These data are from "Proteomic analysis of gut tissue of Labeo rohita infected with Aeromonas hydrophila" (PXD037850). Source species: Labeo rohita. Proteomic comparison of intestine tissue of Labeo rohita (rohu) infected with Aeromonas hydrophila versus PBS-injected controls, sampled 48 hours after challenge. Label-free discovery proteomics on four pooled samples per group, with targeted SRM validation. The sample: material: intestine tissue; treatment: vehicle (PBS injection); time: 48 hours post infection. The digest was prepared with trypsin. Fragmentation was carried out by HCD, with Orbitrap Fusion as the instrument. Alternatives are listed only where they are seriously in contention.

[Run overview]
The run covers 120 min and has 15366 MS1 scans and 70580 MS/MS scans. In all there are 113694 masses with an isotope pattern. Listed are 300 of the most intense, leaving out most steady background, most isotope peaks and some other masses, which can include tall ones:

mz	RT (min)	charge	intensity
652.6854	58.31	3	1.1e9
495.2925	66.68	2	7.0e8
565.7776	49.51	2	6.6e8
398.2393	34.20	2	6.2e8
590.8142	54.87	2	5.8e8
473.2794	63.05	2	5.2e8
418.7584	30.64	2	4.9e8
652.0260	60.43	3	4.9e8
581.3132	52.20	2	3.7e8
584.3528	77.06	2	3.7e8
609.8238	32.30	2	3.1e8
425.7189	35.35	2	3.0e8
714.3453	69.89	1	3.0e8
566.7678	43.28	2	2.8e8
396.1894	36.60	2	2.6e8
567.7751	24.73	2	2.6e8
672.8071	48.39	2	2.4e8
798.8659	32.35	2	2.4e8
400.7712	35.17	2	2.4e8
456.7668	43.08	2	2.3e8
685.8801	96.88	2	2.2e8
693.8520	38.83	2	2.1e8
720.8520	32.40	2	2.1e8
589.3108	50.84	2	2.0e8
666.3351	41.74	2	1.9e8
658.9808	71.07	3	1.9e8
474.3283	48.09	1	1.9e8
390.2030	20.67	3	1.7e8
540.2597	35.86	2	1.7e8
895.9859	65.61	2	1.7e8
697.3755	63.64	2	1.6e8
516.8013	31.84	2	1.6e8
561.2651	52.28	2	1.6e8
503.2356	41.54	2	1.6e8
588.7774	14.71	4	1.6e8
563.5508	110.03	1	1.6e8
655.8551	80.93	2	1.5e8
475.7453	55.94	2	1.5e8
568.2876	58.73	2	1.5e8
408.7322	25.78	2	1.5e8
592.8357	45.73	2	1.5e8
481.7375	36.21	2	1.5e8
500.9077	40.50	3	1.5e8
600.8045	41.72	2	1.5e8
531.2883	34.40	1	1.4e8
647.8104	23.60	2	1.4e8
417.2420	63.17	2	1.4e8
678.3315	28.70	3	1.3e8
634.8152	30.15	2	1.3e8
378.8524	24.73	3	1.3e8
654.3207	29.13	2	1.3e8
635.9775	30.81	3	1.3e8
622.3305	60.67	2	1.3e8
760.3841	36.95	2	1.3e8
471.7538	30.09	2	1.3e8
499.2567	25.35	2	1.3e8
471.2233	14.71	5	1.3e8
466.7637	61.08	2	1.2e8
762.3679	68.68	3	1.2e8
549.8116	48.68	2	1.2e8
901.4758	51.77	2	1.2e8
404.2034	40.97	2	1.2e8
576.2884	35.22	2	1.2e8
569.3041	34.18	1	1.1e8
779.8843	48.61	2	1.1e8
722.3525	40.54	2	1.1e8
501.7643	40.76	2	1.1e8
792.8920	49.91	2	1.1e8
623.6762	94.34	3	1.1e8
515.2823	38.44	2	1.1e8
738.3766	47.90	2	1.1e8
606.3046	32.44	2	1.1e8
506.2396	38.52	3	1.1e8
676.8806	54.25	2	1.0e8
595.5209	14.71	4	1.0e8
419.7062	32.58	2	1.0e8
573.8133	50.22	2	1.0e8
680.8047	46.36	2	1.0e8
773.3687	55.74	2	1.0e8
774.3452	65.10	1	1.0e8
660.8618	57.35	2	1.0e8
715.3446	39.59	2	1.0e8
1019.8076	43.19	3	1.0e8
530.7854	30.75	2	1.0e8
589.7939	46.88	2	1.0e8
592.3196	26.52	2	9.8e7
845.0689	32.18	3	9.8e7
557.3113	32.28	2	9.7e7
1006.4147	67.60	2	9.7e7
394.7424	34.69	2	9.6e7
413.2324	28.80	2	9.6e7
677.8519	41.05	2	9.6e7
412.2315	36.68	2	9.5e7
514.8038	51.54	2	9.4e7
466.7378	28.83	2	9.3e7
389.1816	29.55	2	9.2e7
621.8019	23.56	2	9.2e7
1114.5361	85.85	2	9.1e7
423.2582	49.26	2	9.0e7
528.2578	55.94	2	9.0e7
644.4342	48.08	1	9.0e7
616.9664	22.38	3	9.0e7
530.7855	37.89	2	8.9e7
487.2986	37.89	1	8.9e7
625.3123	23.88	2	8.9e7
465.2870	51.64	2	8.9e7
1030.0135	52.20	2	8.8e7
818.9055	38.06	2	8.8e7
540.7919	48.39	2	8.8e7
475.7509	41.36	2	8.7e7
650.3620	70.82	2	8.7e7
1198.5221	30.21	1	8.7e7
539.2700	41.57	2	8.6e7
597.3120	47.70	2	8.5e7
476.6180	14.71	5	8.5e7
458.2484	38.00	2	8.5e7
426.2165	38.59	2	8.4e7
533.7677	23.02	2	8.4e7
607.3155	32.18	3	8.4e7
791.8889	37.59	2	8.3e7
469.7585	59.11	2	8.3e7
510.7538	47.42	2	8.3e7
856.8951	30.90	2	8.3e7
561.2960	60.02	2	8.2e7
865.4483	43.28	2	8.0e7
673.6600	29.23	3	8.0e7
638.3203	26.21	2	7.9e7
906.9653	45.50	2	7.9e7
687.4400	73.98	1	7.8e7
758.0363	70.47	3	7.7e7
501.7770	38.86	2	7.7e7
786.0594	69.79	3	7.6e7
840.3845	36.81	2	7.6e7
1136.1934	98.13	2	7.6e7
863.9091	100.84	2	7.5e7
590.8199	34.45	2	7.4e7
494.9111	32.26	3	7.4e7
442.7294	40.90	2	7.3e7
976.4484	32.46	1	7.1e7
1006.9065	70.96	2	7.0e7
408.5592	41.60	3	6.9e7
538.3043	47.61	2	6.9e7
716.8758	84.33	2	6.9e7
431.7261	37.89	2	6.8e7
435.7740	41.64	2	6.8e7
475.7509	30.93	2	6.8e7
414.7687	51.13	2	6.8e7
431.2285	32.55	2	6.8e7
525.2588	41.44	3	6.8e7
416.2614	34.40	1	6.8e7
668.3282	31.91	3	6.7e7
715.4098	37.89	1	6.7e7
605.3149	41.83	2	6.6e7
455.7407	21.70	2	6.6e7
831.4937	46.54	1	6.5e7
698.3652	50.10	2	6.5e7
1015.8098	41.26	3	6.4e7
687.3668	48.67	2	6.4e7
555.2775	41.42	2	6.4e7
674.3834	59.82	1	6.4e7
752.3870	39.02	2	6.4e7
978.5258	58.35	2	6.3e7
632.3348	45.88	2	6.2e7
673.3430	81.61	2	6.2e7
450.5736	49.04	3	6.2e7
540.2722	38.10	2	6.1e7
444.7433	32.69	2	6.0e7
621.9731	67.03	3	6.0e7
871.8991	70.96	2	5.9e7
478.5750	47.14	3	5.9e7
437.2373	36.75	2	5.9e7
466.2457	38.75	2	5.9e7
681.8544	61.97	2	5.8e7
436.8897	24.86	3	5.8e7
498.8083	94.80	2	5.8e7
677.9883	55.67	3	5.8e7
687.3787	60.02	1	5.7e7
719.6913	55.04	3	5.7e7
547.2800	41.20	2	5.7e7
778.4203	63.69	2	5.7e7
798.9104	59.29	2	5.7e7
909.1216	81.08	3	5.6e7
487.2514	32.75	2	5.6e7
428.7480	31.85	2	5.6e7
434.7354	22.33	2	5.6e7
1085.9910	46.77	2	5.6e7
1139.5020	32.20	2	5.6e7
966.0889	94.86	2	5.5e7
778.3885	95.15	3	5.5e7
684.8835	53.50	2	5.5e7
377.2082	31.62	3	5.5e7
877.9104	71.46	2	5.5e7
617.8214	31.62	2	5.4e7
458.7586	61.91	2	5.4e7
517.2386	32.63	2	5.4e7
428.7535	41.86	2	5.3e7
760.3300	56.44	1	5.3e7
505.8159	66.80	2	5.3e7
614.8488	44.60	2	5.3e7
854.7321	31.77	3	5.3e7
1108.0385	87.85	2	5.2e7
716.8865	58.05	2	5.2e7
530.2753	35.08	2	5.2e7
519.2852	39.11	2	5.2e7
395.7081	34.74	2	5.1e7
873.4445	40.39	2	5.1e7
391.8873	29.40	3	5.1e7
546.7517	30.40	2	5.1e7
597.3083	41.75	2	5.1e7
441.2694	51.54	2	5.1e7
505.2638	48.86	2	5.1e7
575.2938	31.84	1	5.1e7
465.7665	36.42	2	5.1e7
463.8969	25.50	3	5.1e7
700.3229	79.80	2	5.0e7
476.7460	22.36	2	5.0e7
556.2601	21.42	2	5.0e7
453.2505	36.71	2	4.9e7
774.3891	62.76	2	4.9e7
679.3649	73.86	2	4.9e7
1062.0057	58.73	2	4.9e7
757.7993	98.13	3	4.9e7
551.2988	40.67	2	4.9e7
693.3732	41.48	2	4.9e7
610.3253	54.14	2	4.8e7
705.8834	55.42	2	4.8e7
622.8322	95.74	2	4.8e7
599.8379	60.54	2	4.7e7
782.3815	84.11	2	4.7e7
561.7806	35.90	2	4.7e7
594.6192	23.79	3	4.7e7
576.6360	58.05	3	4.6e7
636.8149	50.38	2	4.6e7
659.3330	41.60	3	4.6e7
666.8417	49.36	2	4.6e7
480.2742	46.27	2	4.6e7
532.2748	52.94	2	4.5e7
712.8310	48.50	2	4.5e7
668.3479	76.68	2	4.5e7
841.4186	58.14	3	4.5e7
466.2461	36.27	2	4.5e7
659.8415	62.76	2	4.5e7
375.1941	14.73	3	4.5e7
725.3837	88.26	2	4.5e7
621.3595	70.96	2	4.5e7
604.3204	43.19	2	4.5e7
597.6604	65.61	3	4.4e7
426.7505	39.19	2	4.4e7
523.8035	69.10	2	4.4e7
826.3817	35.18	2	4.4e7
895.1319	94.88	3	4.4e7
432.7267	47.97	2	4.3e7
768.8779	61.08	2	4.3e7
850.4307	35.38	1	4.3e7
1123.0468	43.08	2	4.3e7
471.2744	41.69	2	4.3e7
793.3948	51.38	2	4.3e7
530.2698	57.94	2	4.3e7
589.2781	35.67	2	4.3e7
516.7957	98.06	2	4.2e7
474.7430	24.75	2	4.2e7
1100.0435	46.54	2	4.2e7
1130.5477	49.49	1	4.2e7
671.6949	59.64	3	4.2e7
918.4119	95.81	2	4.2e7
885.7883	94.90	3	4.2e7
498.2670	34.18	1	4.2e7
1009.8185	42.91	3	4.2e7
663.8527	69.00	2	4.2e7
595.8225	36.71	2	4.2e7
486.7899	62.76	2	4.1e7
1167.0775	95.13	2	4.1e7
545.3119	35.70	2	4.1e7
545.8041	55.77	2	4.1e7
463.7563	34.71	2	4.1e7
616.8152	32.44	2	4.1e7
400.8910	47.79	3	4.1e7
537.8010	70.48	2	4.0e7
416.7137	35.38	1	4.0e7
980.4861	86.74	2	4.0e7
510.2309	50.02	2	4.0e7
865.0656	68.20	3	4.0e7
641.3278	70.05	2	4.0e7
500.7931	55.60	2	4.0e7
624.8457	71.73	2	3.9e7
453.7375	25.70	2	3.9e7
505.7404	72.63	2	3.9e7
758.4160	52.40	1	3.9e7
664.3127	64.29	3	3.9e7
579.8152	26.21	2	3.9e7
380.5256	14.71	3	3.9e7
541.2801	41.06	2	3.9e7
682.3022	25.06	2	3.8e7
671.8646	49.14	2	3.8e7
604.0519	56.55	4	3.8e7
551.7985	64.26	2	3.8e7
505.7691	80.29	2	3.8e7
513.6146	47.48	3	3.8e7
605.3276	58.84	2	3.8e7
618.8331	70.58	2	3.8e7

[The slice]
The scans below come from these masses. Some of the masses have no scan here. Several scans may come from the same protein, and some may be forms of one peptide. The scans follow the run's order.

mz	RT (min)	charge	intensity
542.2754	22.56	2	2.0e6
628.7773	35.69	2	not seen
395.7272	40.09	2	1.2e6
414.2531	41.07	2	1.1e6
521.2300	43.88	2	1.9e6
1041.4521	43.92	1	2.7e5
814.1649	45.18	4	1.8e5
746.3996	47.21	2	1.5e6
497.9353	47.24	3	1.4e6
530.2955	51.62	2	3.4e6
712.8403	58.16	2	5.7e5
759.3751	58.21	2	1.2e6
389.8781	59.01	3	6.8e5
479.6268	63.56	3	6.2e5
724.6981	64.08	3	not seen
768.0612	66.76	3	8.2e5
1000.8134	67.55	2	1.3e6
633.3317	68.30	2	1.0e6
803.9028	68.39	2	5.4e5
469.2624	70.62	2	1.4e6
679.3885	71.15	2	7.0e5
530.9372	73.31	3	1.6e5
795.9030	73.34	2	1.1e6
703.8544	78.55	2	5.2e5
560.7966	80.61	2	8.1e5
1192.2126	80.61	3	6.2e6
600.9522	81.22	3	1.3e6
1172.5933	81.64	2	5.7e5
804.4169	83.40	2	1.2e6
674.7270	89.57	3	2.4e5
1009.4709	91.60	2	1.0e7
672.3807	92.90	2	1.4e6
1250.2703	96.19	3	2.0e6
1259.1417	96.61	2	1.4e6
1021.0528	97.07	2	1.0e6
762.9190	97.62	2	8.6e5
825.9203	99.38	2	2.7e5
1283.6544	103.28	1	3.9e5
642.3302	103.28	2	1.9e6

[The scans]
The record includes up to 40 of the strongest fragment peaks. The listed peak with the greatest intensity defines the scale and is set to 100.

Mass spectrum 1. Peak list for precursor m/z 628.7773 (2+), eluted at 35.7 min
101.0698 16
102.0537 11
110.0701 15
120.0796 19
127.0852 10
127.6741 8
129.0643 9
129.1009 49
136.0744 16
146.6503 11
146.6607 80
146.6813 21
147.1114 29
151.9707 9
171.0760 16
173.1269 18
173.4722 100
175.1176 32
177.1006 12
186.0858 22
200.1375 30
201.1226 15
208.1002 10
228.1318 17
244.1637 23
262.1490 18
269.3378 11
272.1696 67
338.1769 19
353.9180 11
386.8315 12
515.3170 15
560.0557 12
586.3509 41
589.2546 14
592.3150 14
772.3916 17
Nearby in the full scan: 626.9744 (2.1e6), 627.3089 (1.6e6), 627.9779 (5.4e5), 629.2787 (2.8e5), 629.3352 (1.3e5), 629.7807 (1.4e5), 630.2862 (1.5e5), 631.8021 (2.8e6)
Proposed peptide: unidentified

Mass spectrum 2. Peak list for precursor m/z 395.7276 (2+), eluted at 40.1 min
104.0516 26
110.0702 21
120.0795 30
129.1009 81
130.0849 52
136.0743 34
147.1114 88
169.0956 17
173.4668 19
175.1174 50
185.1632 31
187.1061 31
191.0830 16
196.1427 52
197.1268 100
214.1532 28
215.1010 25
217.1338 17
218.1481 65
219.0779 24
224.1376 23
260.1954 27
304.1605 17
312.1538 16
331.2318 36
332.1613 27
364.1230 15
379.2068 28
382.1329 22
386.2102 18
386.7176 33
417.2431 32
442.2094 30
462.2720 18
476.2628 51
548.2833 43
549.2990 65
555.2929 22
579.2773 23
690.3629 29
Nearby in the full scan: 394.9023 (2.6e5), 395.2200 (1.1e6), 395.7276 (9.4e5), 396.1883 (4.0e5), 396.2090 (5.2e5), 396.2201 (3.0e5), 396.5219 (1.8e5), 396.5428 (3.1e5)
Proposed peptide: QLSMLAK (99%)
Protein: Scaffold protein ILK (ROHU_020285, A0A498NCG3)
Labelled peaks:
M immonium: 104.0516
y1-H2O: 129.1009
y1-NH3: 130.0849
y1: 147.1114
a2: 214.1532
y2: 218.1481
b2-H2O: 224.1376
b3-NH3: 312.1538
y3: 331.2318
internal LSM: 332.1613
precursor-H2O²⁺: 386.7176
b4-H2O: 442.2094
y4: 462.2720
y5: 549.2990
b5-H2O: 555.2929

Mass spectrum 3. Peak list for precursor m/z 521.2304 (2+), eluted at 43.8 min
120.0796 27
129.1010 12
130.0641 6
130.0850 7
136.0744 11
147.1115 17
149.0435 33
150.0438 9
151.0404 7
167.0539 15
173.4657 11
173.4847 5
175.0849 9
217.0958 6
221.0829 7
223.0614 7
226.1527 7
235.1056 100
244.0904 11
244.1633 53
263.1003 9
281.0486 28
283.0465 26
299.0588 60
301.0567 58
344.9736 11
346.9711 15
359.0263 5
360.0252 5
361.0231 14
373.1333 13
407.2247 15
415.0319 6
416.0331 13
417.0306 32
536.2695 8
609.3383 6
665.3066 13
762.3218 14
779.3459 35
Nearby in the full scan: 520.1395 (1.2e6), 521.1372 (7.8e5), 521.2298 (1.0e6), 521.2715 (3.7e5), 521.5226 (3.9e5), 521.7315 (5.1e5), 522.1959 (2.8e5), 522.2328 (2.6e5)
Proposed peptide: DFNEEYPK (99%)
Protein: Scaffold protein ILK (ROHU_020285, A0A498NCG3)
Labelled peaks:
F immonium: 120.0796
y1-H2O: 129.1010
y1-NH3: 130.0850
Y immonium: 136.0744
y1: 147.1115
y2-H2O: 226.1527
a2: 235.1056
internal NE: 244.0904
y2: 244.1633
b2: 263.1003
internal NEE: 373.1333
y3: 407.2247
y4: 536.2695
y5: 665.3066
y6-NH3: 762.3218
y6: 779.3459

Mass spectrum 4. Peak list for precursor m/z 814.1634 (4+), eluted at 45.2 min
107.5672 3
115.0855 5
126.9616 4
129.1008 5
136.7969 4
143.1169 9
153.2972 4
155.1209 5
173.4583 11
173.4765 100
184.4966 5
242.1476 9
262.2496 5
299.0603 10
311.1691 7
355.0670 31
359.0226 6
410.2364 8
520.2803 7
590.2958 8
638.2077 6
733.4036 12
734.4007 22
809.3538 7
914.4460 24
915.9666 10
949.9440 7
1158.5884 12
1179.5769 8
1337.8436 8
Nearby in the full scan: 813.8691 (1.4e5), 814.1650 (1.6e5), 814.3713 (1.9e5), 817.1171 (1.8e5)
Proposed peptide: unassigned

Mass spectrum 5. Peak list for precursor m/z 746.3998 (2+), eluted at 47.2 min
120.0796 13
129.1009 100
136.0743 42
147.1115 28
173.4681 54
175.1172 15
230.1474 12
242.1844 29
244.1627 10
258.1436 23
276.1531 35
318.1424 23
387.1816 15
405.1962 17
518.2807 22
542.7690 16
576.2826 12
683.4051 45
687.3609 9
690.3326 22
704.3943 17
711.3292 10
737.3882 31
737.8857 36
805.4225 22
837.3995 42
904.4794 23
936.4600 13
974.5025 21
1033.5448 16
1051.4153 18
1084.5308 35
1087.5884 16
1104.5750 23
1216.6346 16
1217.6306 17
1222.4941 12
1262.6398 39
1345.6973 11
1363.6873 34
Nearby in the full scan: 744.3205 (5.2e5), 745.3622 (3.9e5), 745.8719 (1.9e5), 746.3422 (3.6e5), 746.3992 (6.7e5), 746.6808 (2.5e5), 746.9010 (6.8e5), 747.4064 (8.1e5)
Proposed peptide: KTGTAEVSSILEEK (99%)
Protein: ATP synthase subunit alpha (ROHU_004846, A0A498NGM2)
Labelled peaks:
y1-H2O: 129.1009
y1: 147.1115
b2: 230.1474
y2-H2O: 258.1436
y2: 276.1531
y3-H2O: 387.1816
y3: 405.1962
y4: 518.2807
b7: 687.3609
precursor-H2O²⁺: 737.3882
precursor-NH3²⁺: 737.8857
y7: 805.4225
y8: 904.4794
b10: 974.5025
y9: 1033.5448
b11: 1087.5884
y10: 1104.5750
b12: 1216.6346
b12 13C: 1217.6306
y12: 1262.6398
b13: 1345.6973
y13: 1363.6873

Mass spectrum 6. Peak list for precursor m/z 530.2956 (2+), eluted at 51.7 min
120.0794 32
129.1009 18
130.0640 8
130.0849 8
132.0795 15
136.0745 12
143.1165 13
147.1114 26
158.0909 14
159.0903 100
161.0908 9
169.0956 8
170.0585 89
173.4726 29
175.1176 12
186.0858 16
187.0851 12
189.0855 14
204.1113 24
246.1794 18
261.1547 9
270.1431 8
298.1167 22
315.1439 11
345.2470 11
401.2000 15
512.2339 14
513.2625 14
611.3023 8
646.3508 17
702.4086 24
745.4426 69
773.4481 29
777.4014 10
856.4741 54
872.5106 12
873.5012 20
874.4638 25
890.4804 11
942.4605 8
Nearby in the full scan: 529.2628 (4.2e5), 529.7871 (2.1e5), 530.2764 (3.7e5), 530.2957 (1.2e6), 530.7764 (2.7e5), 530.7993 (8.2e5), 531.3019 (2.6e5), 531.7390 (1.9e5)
Proposed peptide: WQGTEIVVK (99%)
Protein: Scaffold protein ILK (ROHU_020285, A0A498NCG3)
Labelled peaks:
y1-H2O: 129.1009
y1-NH3: 130.0849
y1: 147.1114
W immonium: 159.0903
y2: 246.1794
b2-NH3: 298.1167
b2: 315.1439
y3: 345.2470
internal GTEI: 401.2000
y7: 745.4426
y8-NH3: 856.4741
y8: 873.5012

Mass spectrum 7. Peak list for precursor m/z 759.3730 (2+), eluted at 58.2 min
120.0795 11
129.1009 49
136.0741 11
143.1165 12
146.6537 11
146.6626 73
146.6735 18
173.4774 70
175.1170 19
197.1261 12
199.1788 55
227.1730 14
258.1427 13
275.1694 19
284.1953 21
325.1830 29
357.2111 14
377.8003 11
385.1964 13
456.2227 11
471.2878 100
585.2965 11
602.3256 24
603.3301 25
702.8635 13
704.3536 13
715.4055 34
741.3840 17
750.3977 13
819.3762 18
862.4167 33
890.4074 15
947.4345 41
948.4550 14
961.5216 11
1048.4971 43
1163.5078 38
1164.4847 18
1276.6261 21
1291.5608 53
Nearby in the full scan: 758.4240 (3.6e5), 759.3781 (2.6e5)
Proposed peptide: ILGADTGADLEETGR (99%)
Protein: ATP synthase subunit alpha (ROHU_004846, A0A498NGM2)
Labelled peaks:
y1: 175.1170
a2: 199.1788
b2: 227.1730
b3: 284.1953
y6: 704.3536
y7: 819.3762
y8: 890.4074
y9: 947.4345
y11: 1163.5078
y13: 1291.5608

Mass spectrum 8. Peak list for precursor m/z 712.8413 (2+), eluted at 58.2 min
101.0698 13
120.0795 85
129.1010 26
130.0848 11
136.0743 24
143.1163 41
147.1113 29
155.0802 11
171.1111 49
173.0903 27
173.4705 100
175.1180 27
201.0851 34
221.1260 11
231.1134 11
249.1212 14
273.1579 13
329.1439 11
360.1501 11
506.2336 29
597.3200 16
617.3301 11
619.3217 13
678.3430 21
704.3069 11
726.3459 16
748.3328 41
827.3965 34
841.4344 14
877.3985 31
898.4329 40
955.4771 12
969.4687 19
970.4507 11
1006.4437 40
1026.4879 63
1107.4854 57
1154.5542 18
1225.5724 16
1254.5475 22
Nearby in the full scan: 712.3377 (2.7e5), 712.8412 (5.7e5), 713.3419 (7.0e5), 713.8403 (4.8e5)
Proposed peptide: VAFTEEEINNMK (99%)
Protein: Ras GTPase-activating-like protein IQGAP1 (H4Q32_001272, A0ABQ8MKP3)
Labelled peaks:
F immonium: 120.0795
y1-H2O: 129.1010
y1-NH3: 130.0848
a2: 143.1163
y1: 147.1113
b2: 171.1111
y4: 506.2336
y5: 619.3217
y7: 877.3985
y8: 1006.4437
y9: 1107.4854
y10: 1254.5475
Likely interfering peptide: AEAGAGAATEFQFR, charge 2, m/z 713.34; its peaks: y1 175.1180, b2 201.0851, b4 329.1439, y5 726.3459, y6 827.3965, y7 898.4329, y8 969.4687, y9 1026.4879, y11 1154.5542

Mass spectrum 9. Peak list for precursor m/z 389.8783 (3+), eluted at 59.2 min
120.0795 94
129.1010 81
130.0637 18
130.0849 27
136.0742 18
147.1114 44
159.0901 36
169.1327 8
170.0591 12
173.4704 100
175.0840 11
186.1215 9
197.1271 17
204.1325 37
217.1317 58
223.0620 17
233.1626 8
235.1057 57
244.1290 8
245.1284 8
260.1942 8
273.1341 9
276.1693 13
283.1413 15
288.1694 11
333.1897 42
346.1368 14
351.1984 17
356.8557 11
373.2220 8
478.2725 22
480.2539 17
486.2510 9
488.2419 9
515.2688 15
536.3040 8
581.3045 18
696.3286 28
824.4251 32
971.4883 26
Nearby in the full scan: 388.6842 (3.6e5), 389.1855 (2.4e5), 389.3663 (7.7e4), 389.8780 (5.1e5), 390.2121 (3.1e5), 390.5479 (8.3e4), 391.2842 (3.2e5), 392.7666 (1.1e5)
Proposed peptide: VPFKDTFWK (99%)
Protein: Scaffold protein ILK (ROHU_020285, A0A498NCG3)
Labelled peaks:
F immonium: 120.0795
y1-H2O: 129.1010
y1-NH3: 130.0849
y1: 147.1114
W immonium: 159.0901
a2: 169.1327
b2: 197.1271
y2: 333.1897
y8³⁺: 356.8557
internal PFK: 373.2220
y3: 480.2539
y7²⁺: 486.2510
y4: 581.3045
y5: 696.3286
y6: 824.4251
y7: 971.4883

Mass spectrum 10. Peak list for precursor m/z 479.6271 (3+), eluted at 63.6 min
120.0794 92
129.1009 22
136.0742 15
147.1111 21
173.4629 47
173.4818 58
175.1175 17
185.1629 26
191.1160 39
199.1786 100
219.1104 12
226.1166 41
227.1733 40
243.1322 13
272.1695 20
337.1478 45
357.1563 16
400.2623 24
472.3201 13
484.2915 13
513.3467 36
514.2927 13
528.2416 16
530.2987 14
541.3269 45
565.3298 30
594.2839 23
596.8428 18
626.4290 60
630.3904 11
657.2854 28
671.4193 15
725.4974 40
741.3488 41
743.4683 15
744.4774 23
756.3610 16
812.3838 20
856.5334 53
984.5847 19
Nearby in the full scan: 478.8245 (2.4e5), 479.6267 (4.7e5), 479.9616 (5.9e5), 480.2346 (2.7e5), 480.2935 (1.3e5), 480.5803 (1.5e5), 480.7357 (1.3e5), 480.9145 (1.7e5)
Proposed peptide: LLEPQMVIIKPR (99%)
Protein: Regulator of chromosome condensation (H4Q32_017401, A0ABQ8LXD1)
Labelled peaks:
y1: 175.1175
a2: 199.1786
internal PQ: 226.1166
b2: 227.1733
internal LE: 243.1322
y2: 272.1695
internal PQM: 357.1563
y3: 400.2623
y8-NH3²⁺: 484.2915
y4: 513.3467
y9²⁺: 541.3269
y10-H2O²⁺: 596.8428
y5: 626.4290
y6: 725.4974
y7: 856.5334
y8: 984.5847

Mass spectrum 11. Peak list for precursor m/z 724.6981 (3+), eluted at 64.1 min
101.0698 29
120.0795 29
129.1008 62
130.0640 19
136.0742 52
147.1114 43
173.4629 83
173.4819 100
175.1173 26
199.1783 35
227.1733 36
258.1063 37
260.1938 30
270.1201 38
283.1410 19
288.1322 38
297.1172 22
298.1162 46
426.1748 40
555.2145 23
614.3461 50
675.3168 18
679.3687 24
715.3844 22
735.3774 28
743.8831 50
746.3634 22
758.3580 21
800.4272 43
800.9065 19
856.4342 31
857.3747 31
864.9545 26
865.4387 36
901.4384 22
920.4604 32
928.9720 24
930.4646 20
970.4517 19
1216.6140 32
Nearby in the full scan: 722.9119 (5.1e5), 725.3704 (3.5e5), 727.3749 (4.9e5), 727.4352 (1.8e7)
Proposed peptide: EWQEIEEGDKAQQEVLLK (90%)
Protein: 26S proteasome non-ATPase regulatory subunit 2 (H4Q32_013463, A0ABQ8M0U0)
Labelled peaks:
Q immonium: 101.0698
y1-H2O: 129.1008
y1: 147.1114
y2: 260.1938
a2: 288.1322
b2-H2O: 298.1162
b3-H2O: 426.1748
b4-H2O: 555.2145
y12²⁺: 679.3687
y13-NH3²⁺: 735.3774
y13²⁺: 743.8831
y14²⁺: 800.4272
y15-NH3²⁺: 856.4342
y15²⁺: 864.9545
y16-NH3²⁺: 920.4604
y16²⁺: 928.9720

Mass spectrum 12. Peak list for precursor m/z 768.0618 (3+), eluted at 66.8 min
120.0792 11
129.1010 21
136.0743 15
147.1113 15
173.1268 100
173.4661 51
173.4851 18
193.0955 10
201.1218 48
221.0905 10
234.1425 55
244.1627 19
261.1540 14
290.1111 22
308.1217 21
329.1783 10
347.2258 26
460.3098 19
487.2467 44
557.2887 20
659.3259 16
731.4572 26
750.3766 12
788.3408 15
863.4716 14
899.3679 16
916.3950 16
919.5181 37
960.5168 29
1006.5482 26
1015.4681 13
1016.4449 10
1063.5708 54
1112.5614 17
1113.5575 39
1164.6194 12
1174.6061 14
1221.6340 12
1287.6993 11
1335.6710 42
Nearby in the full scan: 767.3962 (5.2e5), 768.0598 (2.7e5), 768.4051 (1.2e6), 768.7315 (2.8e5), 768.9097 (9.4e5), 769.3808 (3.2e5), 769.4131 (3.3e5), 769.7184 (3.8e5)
Proposed peptide: SIQVGQHLPDVLVQEGDPENK (99%)
Protein: Peroxiredoxin-5 (H4Q32_019349, A0ABQ8LMX6)
Labelled peaks:
y1-H2O: 129.1010
y1: 147.1113
a2: 173.1268
b2: 201.1218
y2: 261.1540
b3: 329.1783
y4: 487.2467
b7: 750.3766
y7: 788.3408
b8: 863.4716
y8-NH3: 899.3679
y8: 916.3950
b9: 960.5168
y9: 1015.4681
b11: 1174.6061
b12: 1287.6993

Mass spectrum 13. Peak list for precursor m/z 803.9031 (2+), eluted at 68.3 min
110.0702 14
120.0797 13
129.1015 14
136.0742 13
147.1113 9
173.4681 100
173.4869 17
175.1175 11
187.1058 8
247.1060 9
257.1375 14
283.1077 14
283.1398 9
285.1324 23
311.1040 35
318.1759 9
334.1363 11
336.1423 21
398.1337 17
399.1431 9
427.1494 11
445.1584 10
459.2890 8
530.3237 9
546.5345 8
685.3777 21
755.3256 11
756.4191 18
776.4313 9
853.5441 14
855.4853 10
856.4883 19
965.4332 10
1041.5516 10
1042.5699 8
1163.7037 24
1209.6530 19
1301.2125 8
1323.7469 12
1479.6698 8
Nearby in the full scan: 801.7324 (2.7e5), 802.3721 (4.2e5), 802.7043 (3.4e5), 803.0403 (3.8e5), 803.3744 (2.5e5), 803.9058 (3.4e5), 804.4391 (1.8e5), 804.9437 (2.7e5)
Proposed peptide: M[+15.9949]YSPAWVAPEALQK (99%)
Protein: Scaffold protein ILK (ROHU_020285, A0A498NCG3)
Labelled peaks:
y1-H2O: 129.1015
Y immonium: 136.0742
y1: 147.1113
b2-CH4SO: 247.1060
a2: 283.1077
b2: 311.1040
b3-CH4SO: 334.1363
b3: 398.1337
y4: 459.2890
y6: 685.3777
y7: 756.4191
y8: 855.4853
y11: 1209.6530

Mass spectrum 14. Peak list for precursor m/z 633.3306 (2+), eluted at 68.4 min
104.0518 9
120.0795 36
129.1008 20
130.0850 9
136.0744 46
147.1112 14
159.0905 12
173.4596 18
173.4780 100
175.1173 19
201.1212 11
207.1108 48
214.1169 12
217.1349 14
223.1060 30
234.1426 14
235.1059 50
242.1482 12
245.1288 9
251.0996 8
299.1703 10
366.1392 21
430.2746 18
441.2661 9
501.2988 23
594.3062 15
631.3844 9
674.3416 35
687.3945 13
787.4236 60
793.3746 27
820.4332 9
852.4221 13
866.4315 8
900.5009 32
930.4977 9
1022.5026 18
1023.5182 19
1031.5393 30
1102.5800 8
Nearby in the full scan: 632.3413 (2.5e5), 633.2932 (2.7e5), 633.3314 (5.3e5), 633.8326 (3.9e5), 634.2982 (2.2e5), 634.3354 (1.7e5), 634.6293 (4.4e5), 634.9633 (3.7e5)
Proposed peptide: YAMLIEDGVVR (99%)
Protein: Peroxiredoxin-5 (H4Q32_019349, A0ABQ8LMX6)
Labelled peaks:
M immonium: 104.0518
Y immonium: 136.0744
y1: 175.1173
a2: 207.1108
internal ML-CO: 217.1349
b2: 235.1059
internal ML: 245.1288
y4: 430.2746
y6: 674.3416
y7: 787.4236
y8: 900.5009
y9: 1031.5393
y10: 1102.5800

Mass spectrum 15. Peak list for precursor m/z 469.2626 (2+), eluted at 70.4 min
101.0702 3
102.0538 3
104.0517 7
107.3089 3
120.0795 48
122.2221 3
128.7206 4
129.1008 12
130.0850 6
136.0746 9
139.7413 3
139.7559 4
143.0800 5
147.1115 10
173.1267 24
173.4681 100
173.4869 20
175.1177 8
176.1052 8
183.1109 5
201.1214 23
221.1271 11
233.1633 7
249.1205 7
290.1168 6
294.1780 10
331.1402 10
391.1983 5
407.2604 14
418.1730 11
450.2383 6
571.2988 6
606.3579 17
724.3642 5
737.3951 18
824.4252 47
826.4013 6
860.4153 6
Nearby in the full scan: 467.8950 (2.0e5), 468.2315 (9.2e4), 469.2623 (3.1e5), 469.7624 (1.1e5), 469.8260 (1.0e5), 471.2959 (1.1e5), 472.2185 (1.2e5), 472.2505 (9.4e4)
Proposed peptide: ISMAQLFK (99%)
Protein: Peroxiredoxin-5 (H4Q32_019349, A0ABQ8LMX6)
Labelled peaks:
Q immonium: 101.0702
M immonium: 104.0517
F immonium: 120.0795
y1-H2O: 129.1008
y1-NH3: 130.0850
y1: 147.1115
a2: 173.1267
b2-H2O: 183.1109
b2: 201.1214
internal SMA: 290.1168
y2: 294.1780
internal MAQ: 331.1402
y3: 407.2604
internal SMAQ: 418.1730
y5: 606.3579
y6: 737.3951
y7: 824.4252

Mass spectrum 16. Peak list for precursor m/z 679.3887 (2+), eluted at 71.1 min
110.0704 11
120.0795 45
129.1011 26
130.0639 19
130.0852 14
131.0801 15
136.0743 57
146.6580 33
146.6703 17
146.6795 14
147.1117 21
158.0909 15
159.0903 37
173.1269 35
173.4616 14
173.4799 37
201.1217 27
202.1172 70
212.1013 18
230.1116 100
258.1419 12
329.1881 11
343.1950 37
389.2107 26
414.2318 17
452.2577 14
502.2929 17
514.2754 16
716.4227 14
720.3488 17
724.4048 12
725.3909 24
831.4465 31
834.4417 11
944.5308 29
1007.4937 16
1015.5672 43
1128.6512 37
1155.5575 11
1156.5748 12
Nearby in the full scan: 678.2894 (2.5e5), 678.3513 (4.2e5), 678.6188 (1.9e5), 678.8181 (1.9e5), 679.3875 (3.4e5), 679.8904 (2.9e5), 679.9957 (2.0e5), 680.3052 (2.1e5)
Proposed peptide: [+57.0215]-TAIAIDTIINQK (65%); or anything else (35%)
Protein: ATP synthase subunit alpha (ROHU_004846, A0A498NGM2), if the peptide is right
Labelled peaks:
y1-H2O: 129.1011
y1-NH3: 130.0852
a1: 131.0801
y1: 147.1117
a2: 202.1172
b2-H2O: 212.1013
b2: 230.1116
y2-NH3: 258.1419
b3: 343.1950
y3: 389.2107
b4: 414.2318
y4: 502.2929
y6: 716.4227
y7: 831.4465
y8: 944.5308
y9: 1015.5672
y10: 1128.6512

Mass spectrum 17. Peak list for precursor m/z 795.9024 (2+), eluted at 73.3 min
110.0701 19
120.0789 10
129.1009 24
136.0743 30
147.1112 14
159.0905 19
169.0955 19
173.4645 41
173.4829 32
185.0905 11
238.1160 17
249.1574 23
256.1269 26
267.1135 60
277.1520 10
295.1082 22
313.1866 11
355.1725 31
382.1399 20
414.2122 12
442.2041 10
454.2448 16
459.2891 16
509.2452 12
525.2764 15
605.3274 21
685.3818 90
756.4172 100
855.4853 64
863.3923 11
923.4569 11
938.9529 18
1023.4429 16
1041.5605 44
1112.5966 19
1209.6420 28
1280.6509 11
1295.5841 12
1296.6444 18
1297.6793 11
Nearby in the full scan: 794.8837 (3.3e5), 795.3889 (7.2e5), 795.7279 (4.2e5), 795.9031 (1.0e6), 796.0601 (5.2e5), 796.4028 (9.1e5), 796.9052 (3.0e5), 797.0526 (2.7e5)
Relative to scan 13, the neutral mass is about 16.00 Da lighter. Shared peaks include scan 13's y1, y4, y6, y7, y8 and y11. Shifted by that mass: that scan's b2 to 295.1082, b3 to 382.1399.
Proposed peptide: MYSPAWVAPEALQK (99%)
Protein: Scaffold protein ILK (ROHU_020285, A0A498NCG3)
Labelled peaks:
y1-H2O: 129.1009
Y immonium: 136.0743
y1: 147.1112
W immonium: 159.0905
internal PA: 169.0955
internal SP: 185.0905
internal SPA-H2O: 238.1160
internal SPA: 256.1269
a2: 267.1135
b2: 295.1082
internal ALQ: 313.1866
internal PAW: 355.1725
b3: 382.1399
internal SPAW: 442.2041
y4: 459.2891
internal PAWVA: 525.2764
y11²⁺: 605.3274
y6: 685.3818
y7: 756.4172
y8: 855.4853
y9: 1041.5605
y10: 1112.5966
y11: 1209.6420

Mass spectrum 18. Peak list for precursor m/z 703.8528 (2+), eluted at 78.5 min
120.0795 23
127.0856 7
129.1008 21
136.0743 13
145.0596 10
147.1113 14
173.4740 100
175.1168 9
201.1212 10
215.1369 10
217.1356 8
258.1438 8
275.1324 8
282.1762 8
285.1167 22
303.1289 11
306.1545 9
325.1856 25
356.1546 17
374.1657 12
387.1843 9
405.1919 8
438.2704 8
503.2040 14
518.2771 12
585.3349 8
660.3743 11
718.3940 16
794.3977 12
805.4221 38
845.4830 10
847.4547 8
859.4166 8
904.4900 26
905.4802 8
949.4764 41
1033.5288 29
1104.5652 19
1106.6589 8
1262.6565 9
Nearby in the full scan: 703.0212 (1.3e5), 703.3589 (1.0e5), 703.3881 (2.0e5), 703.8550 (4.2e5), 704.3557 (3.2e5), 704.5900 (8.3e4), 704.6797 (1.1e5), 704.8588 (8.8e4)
Relative to scan 5, the neutral mass is about 85.09 Da lighter. The peaks in common include scan 5's y1, y3, y4, y7, y8, y9 and y10.
Proposed peptide: [+43.0058]-TGTAEVSSILEEK (90%)
Protein: ATP synthase subunit alpha (ROHU_004846, A0A498NGM2)
Labelled peaks:
y1-H2O: 129.1008
b1: 145.0596
y1: 147.1113
internal SI: 201.1212
y2-H2O: 258.1438
a3: 275.1324
b3-H2O: 285.1167
b3: 303.1289
b4-H2O: 356.1546
b4: 374.1657
y3-H2O: 387.1843
y3: 405.1919
b5: 503.2040
y4: 518.2771
y6: 718.3940
y7: 805.4221
y8: 904.4900
y9: 1033.5288
y10: 1104.5652

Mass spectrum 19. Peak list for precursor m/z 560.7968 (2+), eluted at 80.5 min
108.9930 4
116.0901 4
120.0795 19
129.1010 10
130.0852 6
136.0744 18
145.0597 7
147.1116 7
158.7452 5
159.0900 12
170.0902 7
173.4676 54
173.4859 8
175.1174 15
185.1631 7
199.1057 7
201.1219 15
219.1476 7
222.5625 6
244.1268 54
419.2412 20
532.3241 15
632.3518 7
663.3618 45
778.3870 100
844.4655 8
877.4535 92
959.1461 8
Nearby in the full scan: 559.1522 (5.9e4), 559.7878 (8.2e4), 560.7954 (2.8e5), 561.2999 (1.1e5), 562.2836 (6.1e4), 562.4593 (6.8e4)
Proposed peptide: SGVVDMLIMR (99%)
Protein: Scaffold protein ILK (ROHU_020285, A0A498NCG3)
Labelled peaks:
b2: 145.0597
y1: 175.1174
b3: 244.1268
y3: 419.2412
y4: 532.3241
y5: 663.3618
y6: 778.3870
y7: 877.4535

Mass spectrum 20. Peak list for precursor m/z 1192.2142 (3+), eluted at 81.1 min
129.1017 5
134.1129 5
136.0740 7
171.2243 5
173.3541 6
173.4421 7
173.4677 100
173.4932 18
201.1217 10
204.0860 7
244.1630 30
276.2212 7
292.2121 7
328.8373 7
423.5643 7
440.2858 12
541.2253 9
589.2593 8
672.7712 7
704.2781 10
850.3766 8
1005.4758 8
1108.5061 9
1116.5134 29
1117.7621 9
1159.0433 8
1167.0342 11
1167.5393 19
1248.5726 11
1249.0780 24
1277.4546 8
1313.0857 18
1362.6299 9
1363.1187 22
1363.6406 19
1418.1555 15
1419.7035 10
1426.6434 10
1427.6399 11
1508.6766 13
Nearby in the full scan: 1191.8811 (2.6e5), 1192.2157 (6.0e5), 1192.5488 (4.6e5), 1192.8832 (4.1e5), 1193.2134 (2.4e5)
Proposed peptide: no peptide assigned

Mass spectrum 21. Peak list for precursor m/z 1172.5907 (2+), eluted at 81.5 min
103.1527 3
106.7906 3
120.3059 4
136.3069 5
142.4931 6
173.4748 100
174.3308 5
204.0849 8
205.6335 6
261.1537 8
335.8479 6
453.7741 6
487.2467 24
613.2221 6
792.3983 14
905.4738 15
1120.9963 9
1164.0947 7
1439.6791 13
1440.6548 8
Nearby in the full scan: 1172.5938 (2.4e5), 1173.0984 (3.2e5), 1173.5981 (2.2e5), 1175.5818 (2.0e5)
Compared with scan 12, the neutral mass is about 42.00 Da heavier. The peaks in common include scan 12's y2 and y4. Shifted by that mass: scan 12's b7 to 792.3983, b8 to 905.4738.
Proposed peptide: [+42.0106]-SIQVGQHLPDVLVQEGDPENK (60%); or anything else (40%)
Protein: Peroxiredoxin-5 (H4Q32_019349, A0ABQ8LMX6), if the peptide is right
Labelled peaks:
y2: 261.1537
y4: 487.2467
b7: 792.3983
b8: 905.4738
y13: 1439.6791

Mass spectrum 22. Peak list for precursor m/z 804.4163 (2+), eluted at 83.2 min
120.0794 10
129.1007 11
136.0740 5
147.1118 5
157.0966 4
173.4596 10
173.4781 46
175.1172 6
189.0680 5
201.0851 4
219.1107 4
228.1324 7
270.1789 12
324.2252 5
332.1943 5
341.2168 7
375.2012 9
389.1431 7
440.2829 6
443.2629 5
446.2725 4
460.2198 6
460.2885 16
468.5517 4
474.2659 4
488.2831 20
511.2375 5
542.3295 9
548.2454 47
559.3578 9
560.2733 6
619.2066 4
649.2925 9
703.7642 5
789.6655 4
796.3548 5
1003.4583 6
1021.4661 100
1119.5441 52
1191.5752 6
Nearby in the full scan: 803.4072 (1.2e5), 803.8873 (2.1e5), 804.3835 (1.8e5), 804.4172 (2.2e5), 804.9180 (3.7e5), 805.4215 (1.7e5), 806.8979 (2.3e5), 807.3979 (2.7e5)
Proposed peptide: GVLFAVPGAFTPGC[+57.0215]SK (99%)
Protein: Peroxiredoxin-5 (H4Q32_019349, A0ABQ8LMX6)
Labelled peaks:
F immonium: 120.0794
a2: 129.1007
y1: 147.1118
b2: 157.0966
internal FA: 219.1107
b3: 270.1789
internal LFA: 332.1943
a5: 460.2885
b5: 488.2831
y10²⁺: 511.2375
y5: 548.2454
y6: 649.2925
y7: 796.3548
y10-H2O: 1003.4583
y10: 1021.4661
y12: 1191.5752

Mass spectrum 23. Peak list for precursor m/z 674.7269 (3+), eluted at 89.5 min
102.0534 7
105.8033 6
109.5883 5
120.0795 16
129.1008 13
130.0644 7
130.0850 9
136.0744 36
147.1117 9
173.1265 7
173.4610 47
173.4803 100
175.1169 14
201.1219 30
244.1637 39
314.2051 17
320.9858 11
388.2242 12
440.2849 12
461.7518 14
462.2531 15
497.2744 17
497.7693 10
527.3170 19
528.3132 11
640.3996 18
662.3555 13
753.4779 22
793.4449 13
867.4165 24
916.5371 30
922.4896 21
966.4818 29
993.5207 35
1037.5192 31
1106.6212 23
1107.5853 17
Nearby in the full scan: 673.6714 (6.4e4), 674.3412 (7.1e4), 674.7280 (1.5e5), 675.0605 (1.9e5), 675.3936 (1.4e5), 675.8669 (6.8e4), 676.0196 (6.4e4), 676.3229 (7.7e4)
Proposed peptide: REPIPSLEAIYLISPVPK (99%)
Protein: Syntaxin-binding 2-like protein (ROHU_012978, A0A498LF85)
Labelled peaks:
E immonium: 102.0534
y1-H2O: 129.1008
y1-NH3: 130.0850
Y immonium: 136.0744
y1: 147.1117
internal SL-CO: 173.1265
internal SL: 201.1219
y2: 244.1637
internal LIS: 314.2051
b7-H2O²⁺: 388.2242
y4: 440.2849
b8²⁺: 461.7518
b8²⁺ 13C: 462.2531
b9²⁺: 497.2744
y5: 527.3170
y6: 640.3996
b6-H2O: 662.3555
y7: 753.4779
b7: 793.4449
y8: 916.5371
b8: 922.4896
b9: 993.5207
b10: 1106.6212

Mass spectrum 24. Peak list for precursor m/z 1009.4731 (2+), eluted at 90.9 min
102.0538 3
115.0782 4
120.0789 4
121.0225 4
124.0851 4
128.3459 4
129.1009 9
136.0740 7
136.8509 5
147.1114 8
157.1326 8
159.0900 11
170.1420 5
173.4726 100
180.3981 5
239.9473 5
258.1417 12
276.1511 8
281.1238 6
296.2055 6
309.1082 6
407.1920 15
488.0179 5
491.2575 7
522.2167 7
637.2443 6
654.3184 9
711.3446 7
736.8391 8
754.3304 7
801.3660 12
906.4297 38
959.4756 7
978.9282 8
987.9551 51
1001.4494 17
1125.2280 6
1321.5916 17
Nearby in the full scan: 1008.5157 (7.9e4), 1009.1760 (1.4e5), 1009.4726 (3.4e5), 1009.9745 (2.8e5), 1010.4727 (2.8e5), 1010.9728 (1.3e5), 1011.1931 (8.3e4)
Proposed peptide: no peptide assigned

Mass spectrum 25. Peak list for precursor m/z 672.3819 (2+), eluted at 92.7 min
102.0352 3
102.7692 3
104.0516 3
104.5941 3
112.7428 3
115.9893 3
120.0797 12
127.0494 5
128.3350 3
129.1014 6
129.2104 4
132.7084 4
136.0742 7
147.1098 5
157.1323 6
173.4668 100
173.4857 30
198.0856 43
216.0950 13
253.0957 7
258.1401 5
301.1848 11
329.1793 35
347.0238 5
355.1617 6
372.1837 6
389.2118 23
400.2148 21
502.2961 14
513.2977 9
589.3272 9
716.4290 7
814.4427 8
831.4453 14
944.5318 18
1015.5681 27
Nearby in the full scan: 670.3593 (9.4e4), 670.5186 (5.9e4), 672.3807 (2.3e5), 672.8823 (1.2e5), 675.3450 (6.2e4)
Proposed peptide: [+43.0058]-TAIAIDTIINQK (90%)
Protein: ATP synthase subunit alpha (ROHU_004846, A0A498NGM2)
Labelled peaks:
y1-H2O: 129.1014
y1: 147.1098
b2-H2O: 198.0856
b2: 216.0950
y2-NH3: 258.1401
a3: 301.1848
b3: 329.1793
y3-NH3: 372.1837
y3: 389.2118
b4: 400.2148
y4: 502.2961
b5: 513.2977
y6: 716.4290
y7: 831.4453
y8: 944.5318
y9: 1015.5681

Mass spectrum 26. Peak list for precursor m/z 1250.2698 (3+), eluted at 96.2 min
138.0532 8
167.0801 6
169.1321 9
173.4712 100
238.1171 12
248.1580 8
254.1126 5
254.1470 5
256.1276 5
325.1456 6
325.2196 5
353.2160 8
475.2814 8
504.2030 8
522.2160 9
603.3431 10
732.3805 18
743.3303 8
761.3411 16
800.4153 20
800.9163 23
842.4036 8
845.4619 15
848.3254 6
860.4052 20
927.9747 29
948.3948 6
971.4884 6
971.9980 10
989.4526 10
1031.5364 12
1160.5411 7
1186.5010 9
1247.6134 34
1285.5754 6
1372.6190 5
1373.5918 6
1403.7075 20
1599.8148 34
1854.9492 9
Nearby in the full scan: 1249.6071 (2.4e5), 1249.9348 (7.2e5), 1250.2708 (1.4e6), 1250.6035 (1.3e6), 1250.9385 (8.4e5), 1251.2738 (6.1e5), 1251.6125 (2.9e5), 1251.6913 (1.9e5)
Proposed peptide: GTSFEPAAVEGGSATSEEVSPSAPVGVSEWLEQNLTK isolated at M+1 (90%)
Protein: Electron transfer flavoprotein subunit alpha (ROHU_021115, A0A498N072)
Labelled peaks:
internal PSA-H2O: 238.1171
y2: 248.1580
internal PVG: 254.1470
internal PSA: 256.1276
internal PVGV: 353.2160
y4: 475.2814
b5-H2O: 504.2030
b5: 522.2160
y5: 603.3431
y6: 732.3805
b8-H2O: 743.3303
b8: 761.3411
y14²⁺: 800.4153
y14²⁺ 13C: 800.9163
b9-H2O: 842.4036
y7: 845.4619
b9: 860.4052
y17²⁺: 927.9747
y18²⁺: 971.4884
y18²⁺ 13C: 971.9980
b10: 989.4526
y8: 1031.5364
y10: 1247.6134
y12: 1403.7075
y14: 1599.8148
y17: 1854.9492

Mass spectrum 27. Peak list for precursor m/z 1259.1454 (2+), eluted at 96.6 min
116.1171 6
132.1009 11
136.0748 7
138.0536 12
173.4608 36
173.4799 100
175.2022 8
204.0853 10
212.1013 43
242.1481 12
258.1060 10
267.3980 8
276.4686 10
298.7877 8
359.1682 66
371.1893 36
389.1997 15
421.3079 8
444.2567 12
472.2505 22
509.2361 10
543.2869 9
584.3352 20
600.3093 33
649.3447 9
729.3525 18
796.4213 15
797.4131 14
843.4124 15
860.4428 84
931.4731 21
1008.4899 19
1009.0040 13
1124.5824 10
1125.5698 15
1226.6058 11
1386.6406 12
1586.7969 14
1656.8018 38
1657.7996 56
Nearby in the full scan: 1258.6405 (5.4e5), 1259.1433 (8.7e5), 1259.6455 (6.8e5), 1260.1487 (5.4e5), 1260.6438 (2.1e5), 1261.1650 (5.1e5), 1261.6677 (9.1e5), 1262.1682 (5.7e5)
Proposed peptide: KLNVEPDGTGLTC[+57.0215]SLAPNFLQEL isolated at M+1 (85%); or anything else (15%)
Protein: Peroxiredoxin-5 (H4Q32_019349, A0ABQ8LMX6)
Labelled peaks:
y1: 132.1009
internal PNF: 359.1682
y3-H2O: 371.1893
y3: 389.1997
internal PNFL: 472.2505
b5: 584.3352
internal PNFLQ: 600.3093
y5: 649.3447
internal PNFLQE: 729.3525
b7: 796.4213
y7-NH3: 843.4124
y7: 860.4428
y8: 931.4731
b11: 1124.5824
b16: 1656.8018
b16 13C: 1657.7996

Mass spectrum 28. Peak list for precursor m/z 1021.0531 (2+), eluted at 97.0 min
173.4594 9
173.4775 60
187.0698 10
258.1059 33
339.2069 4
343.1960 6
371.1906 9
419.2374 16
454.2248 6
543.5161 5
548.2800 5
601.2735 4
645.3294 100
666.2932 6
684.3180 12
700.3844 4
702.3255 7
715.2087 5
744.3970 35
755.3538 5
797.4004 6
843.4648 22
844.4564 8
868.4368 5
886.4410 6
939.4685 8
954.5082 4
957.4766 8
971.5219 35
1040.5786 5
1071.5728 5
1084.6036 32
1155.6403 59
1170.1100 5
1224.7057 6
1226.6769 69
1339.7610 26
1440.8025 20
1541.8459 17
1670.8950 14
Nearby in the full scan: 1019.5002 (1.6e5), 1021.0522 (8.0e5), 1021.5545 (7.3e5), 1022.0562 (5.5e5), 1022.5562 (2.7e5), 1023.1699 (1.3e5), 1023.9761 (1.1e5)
Proposed peptide: GEAIETTLAALQVVPEPFR (99%)
Protein: 26S proteasome non-ATPase regulatory subunit 2 (H4Q32_013463, A0ABQ8M0U0)
Labelled peaks:
b2: 187.0698
b3: 258.1059
a4: 343.1960
b4: 371.1906
y3: 419.2374
y4: 548.2800
b6: 601.2735
y5: 645.3294
b7-H2O: 684.3180
b7: 702.3255
y6: 744.3970
b8-H2O: 797.4004
y7: 843.4648
b9-H2O: 868.4368
b9: 886.4410
b10-H2O: 939.4685
b10: 957.4766
y8: 971.5219
y9: 1084.6036
y10: 1155.6403
y11: 1226.6769
y12: 1339.7610
y13: 1440.8025
y14: 1541.8459
y15: 1670.8950

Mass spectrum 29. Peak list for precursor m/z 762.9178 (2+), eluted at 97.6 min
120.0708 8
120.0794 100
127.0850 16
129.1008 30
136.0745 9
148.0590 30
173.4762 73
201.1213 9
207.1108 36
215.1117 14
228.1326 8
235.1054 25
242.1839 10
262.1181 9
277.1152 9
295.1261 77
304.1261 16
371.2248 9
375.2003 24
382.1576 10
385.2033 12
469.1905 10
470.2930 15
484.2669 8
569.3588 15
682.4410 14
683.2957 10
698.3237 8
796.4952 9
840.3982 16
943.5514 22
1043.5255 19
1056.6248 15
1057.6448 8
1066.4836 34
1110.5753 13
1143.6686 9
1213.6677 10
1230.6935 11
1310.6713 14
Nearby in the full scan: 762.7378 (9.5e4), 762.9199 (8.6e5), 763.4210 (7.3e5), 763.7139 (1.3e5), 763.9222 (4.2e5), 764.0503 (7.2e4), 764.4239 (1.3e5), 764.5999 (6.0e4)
Proposed peptide: LKEVVLNFLSSFE (99%)
Protein: ATP synthase subunit alpha (ROHU_004846, A0A498NGM2)
Labelled peaks:
F immonium: 120.0794
y1: 148.0590
internal LS: 201.1213
internal SF-CO: 207.1108
internal LN: 228.1326
internal SF: 235.1054
b2: 242.1839
internal NF: 262.1181
y2-H2O: 277.1152
y2: 295.1261
b3: 371.2248
internal LNF: 375.2003
y3: 382.1576
y4: 469.1905
b4: 470.2930
b5: 569.3588
b6: 682.4410
b8: 943.5514
b9: 1056.6248
b10: 1143.6686
b11-NH3: 1213.6677
b11: 1230.6935

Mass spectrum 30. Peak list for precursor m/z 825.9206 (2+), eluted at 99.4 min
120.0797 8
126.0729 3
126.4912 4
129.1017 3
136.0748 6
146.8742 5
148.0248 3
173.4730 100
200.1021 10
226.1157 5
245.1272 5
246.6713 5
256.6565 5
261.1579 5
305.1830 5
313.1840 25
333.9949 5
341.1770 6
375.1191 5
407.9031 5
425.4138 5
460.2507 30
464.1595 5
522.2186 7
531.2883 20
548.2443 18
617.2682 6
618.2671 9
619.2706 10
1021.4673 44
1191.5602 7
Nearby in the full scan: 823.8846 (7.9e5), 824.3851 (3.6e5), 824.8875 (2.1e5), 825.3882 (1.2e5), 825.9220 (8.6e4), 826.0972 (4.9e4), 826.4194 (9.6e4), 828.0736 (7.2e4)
Proposed peptide: [+43.0058]-GVLFAVPGAFTPGC[+57.0215]SK (40%); or anything else (60%)
Protein: Peroxiredoxin-5 (H4Q32_019349, A0ABQ8LMX6), if the peptide is right
Labelled peaks:
F immonium: 120.0797
y1-H2O: 129.1017
b2: 200.1021
internal PGA: 226.1157
internal LF: 261.1579
b3: 313.1840
b4: 460.2507
b5: 531.2883
y5: 548.2443
y10: 1021.4673
y12: 1191.5602

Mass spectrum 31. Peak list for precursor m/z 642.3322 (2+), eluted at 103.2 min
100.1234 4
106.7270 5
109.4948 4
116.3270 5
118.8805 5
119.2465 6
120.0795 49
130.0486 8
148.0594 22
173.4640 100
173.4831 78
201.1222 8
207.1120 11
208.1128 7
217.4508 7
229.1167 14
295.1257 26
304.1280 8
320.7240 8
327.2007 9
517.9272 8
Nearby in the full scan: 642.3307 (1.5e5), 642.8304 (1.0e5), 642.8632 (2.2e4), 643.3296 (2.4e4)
Against scan 29, the neutral mass is about 241.17 Da lighter. The peaks in common include scan 29's y1 and y2. Moved by the same mass: that scan's b4 to 229.1167 (b2 here).
Proposed peptide: EVVLNFLSSFE (90%)
Protein: ATP synthase subunit alpha (ROHU_004846, A0A498NGM2)
Labelled peaks:
F immonium: 120.0795
y1-H2O: 130.0486
y1: 148.0594
a2: 201.1222
b2: 229.1167
y2: 295.1257
internal VLN: 327.2007

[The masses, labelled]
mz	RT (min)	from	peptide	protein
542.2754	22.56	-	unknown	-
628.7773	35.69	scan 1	unknown	-
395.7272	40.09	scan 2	QLSMLAK	Scaffold protein ILK (A0A498NCG3)
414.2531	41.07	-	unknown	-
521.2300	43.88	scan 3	DFNEEYPK	Scaffold protein ILK (A0A498NCG3)
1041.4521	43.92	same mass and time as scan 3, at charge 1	DFNEEYPK	Scaffold protein ILK (A0A498NCG3)
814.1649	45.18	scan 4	unknown	-
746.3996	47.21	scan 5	KTGTAEVSSILEEK	ATP synthase subunit alpha (A0A498NGM2)
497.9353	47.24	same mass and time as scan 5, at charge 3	KTGTAEVSSILEEK	ATP synthase subunit alpha (A0A498NGM2)
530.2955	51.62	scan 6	WQGTEIVVK	Scaffold protein ILK (A0A498NCG3)
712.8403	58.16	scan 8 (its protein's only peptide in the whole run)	VAFTEEEINNMK	Ras GTPase-activating-like protein IQGAP1 (A0ABQ8MKP3) (rests on one peptide)
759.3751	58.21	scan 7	ILGADTGADLEETGR	ATP synthase subunit alpha (A0A498NGM2)
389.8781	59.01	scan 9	VPFKDTFWK	Scaffold protein ILK (A0A498NCG3)
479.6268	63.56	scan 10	LLEPQMVIIKPR	Regulator of chromosome condensation (A0ABQ8LXD1)
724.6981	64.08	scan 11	EWQEIEEGDKAQQEVLLK	26S proteasome non-ATPase regulatory subunit 2 (A0ABQ8M0U0)
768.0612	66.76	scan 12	SIQVGQHLPDVLVQEGDPENK	Peroxiredoxin-5 (A0ABQ8LMX6)
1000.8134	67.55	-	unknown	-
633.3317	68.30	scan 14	YAMLIEDGVVR	Peroxiredoxin-5 (A0ABQ8LMX6)
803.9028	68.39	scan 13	M[+15.9949]YSPAWVAPEALQK	Scaffold protein ILK (A0A498NCG3)
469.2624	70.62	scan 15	ISMAQLFK	Peroxiredoxin-5 (A0ABQ8LMX6)
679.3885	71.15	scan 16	[+57.0215]-TAIAIDTIINQK (uncertain)	ATP synthase subunit alpha (A0A498NGM2), if the peptide is right
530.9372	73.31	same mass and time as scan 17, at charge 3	MYSPAWVAPEALQK	Scaffold protein ILK (A0A498NCG3)
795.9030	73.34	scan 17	MYSPAWVAPEALQK	Scaffold protein ILK (A0A498NCG3)
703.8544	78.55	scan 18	[+43.0058]-TGTAEVSSILEEK	ATP synthase subunit alpha (A0A498NGM2)
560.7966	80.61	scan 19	SGVVDMLIMR	Scaffold protein ILK (A0A498NCG3)
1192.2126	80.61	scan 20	unknown	-
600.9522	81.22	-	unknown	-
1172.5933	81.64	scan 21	[+42.0106]-SIQVGQHLPDVLVQEGDPENK (uncertain)	Peroxiredoxin-5 (A0ABQ8LMX6), if the peptide is right
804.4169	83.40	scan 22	GVLFAVPGAFTPGC[+57.0215]SK	Peroxiredoxin-5 (A0ABQ8LMX6)
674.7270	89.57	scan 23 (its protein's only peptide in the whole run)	REPIPSLEAIYLISPVPK	Syntaxin-binding 2-like protein (A0A498LF85) (rests on one peptide)
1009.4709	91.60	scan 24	unknown	-
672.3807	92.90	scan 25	[+43.0058]-TAIAIDTIINQK	ATP synthase subunit alpha (A0A498NGM2)
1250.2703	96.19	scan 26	GTSFEPAAVEGGSATSEEVSPSAPVGVSEWLEQNLTK isolated at M+1	Electron transfer flavoprotein subunit alpha (A0A498N072)
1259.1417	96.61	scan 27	KLNVEPDGTGLTC[+57.0215]SLAPNFLQEL isolated at M+1	Peroxiredoxin-5 (A0ABQ8LMX6)
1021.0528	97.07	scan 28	GEAIETTLAALQVVPEPFR	26S proteasome non-ATPase regulatory subunit 2 (A0ABQ8M0U0)
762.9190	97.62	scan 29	LKEVVLNFLSSFE	ATP synthase subunit alpha (A0A498NGM2)
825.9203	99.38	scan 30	[+43.0058]-GVLFAVPGAFTPGC[+57.0215]SK (only a guess)	Peroxiredoxin-5 (A0ABQ8LMX6), if the peptide is right
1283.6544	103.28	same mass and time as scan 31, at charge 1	EVVLNFLSSFE	ATP synthase subunit alpha (A0A498NGM2)
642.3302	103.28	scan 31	EVVLNFLSSFE	ATP synthase subunit alpha (A0A498NGM2)

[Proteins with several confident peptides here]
- Scans 2, 3, 6, 9, 13, 17 and 19: 6 peptides of Scaffold protein ILK (ROHU_020285, A0A498NCG3). These scans cover residues 110-119, 225-233, 255-261, 275-283, 297-304 and 413-426 of its 515 residues.
- Scans 5, 7, 18, 25, 29 and 31: 6 peptides of ATP synthase subunit alpha (ROHU_004846, A0A498NGM2). These scans cover residues 45-73, 219-230 and 540-552 of its 552 residues. Scan 16 may belong here too.
- Scans 11 and 28: 2 peptides of 26S proteasome non-ATPase regulatory subunit 2 (H4Q32_013463, A0ABQ8M0U0). These scans cover residues 159-176 and 572-590 of its 910 residues.
- Scans 12, 14, 15, 22 and 27: 5 peptides of Peroxiredoxin-5 (H4Q32_019349, A0ABQ8LMX6). These scans cover residues 29-57, 61-76 and 156-189 of its 189 residues. Scans 21 and 30 may belong here too.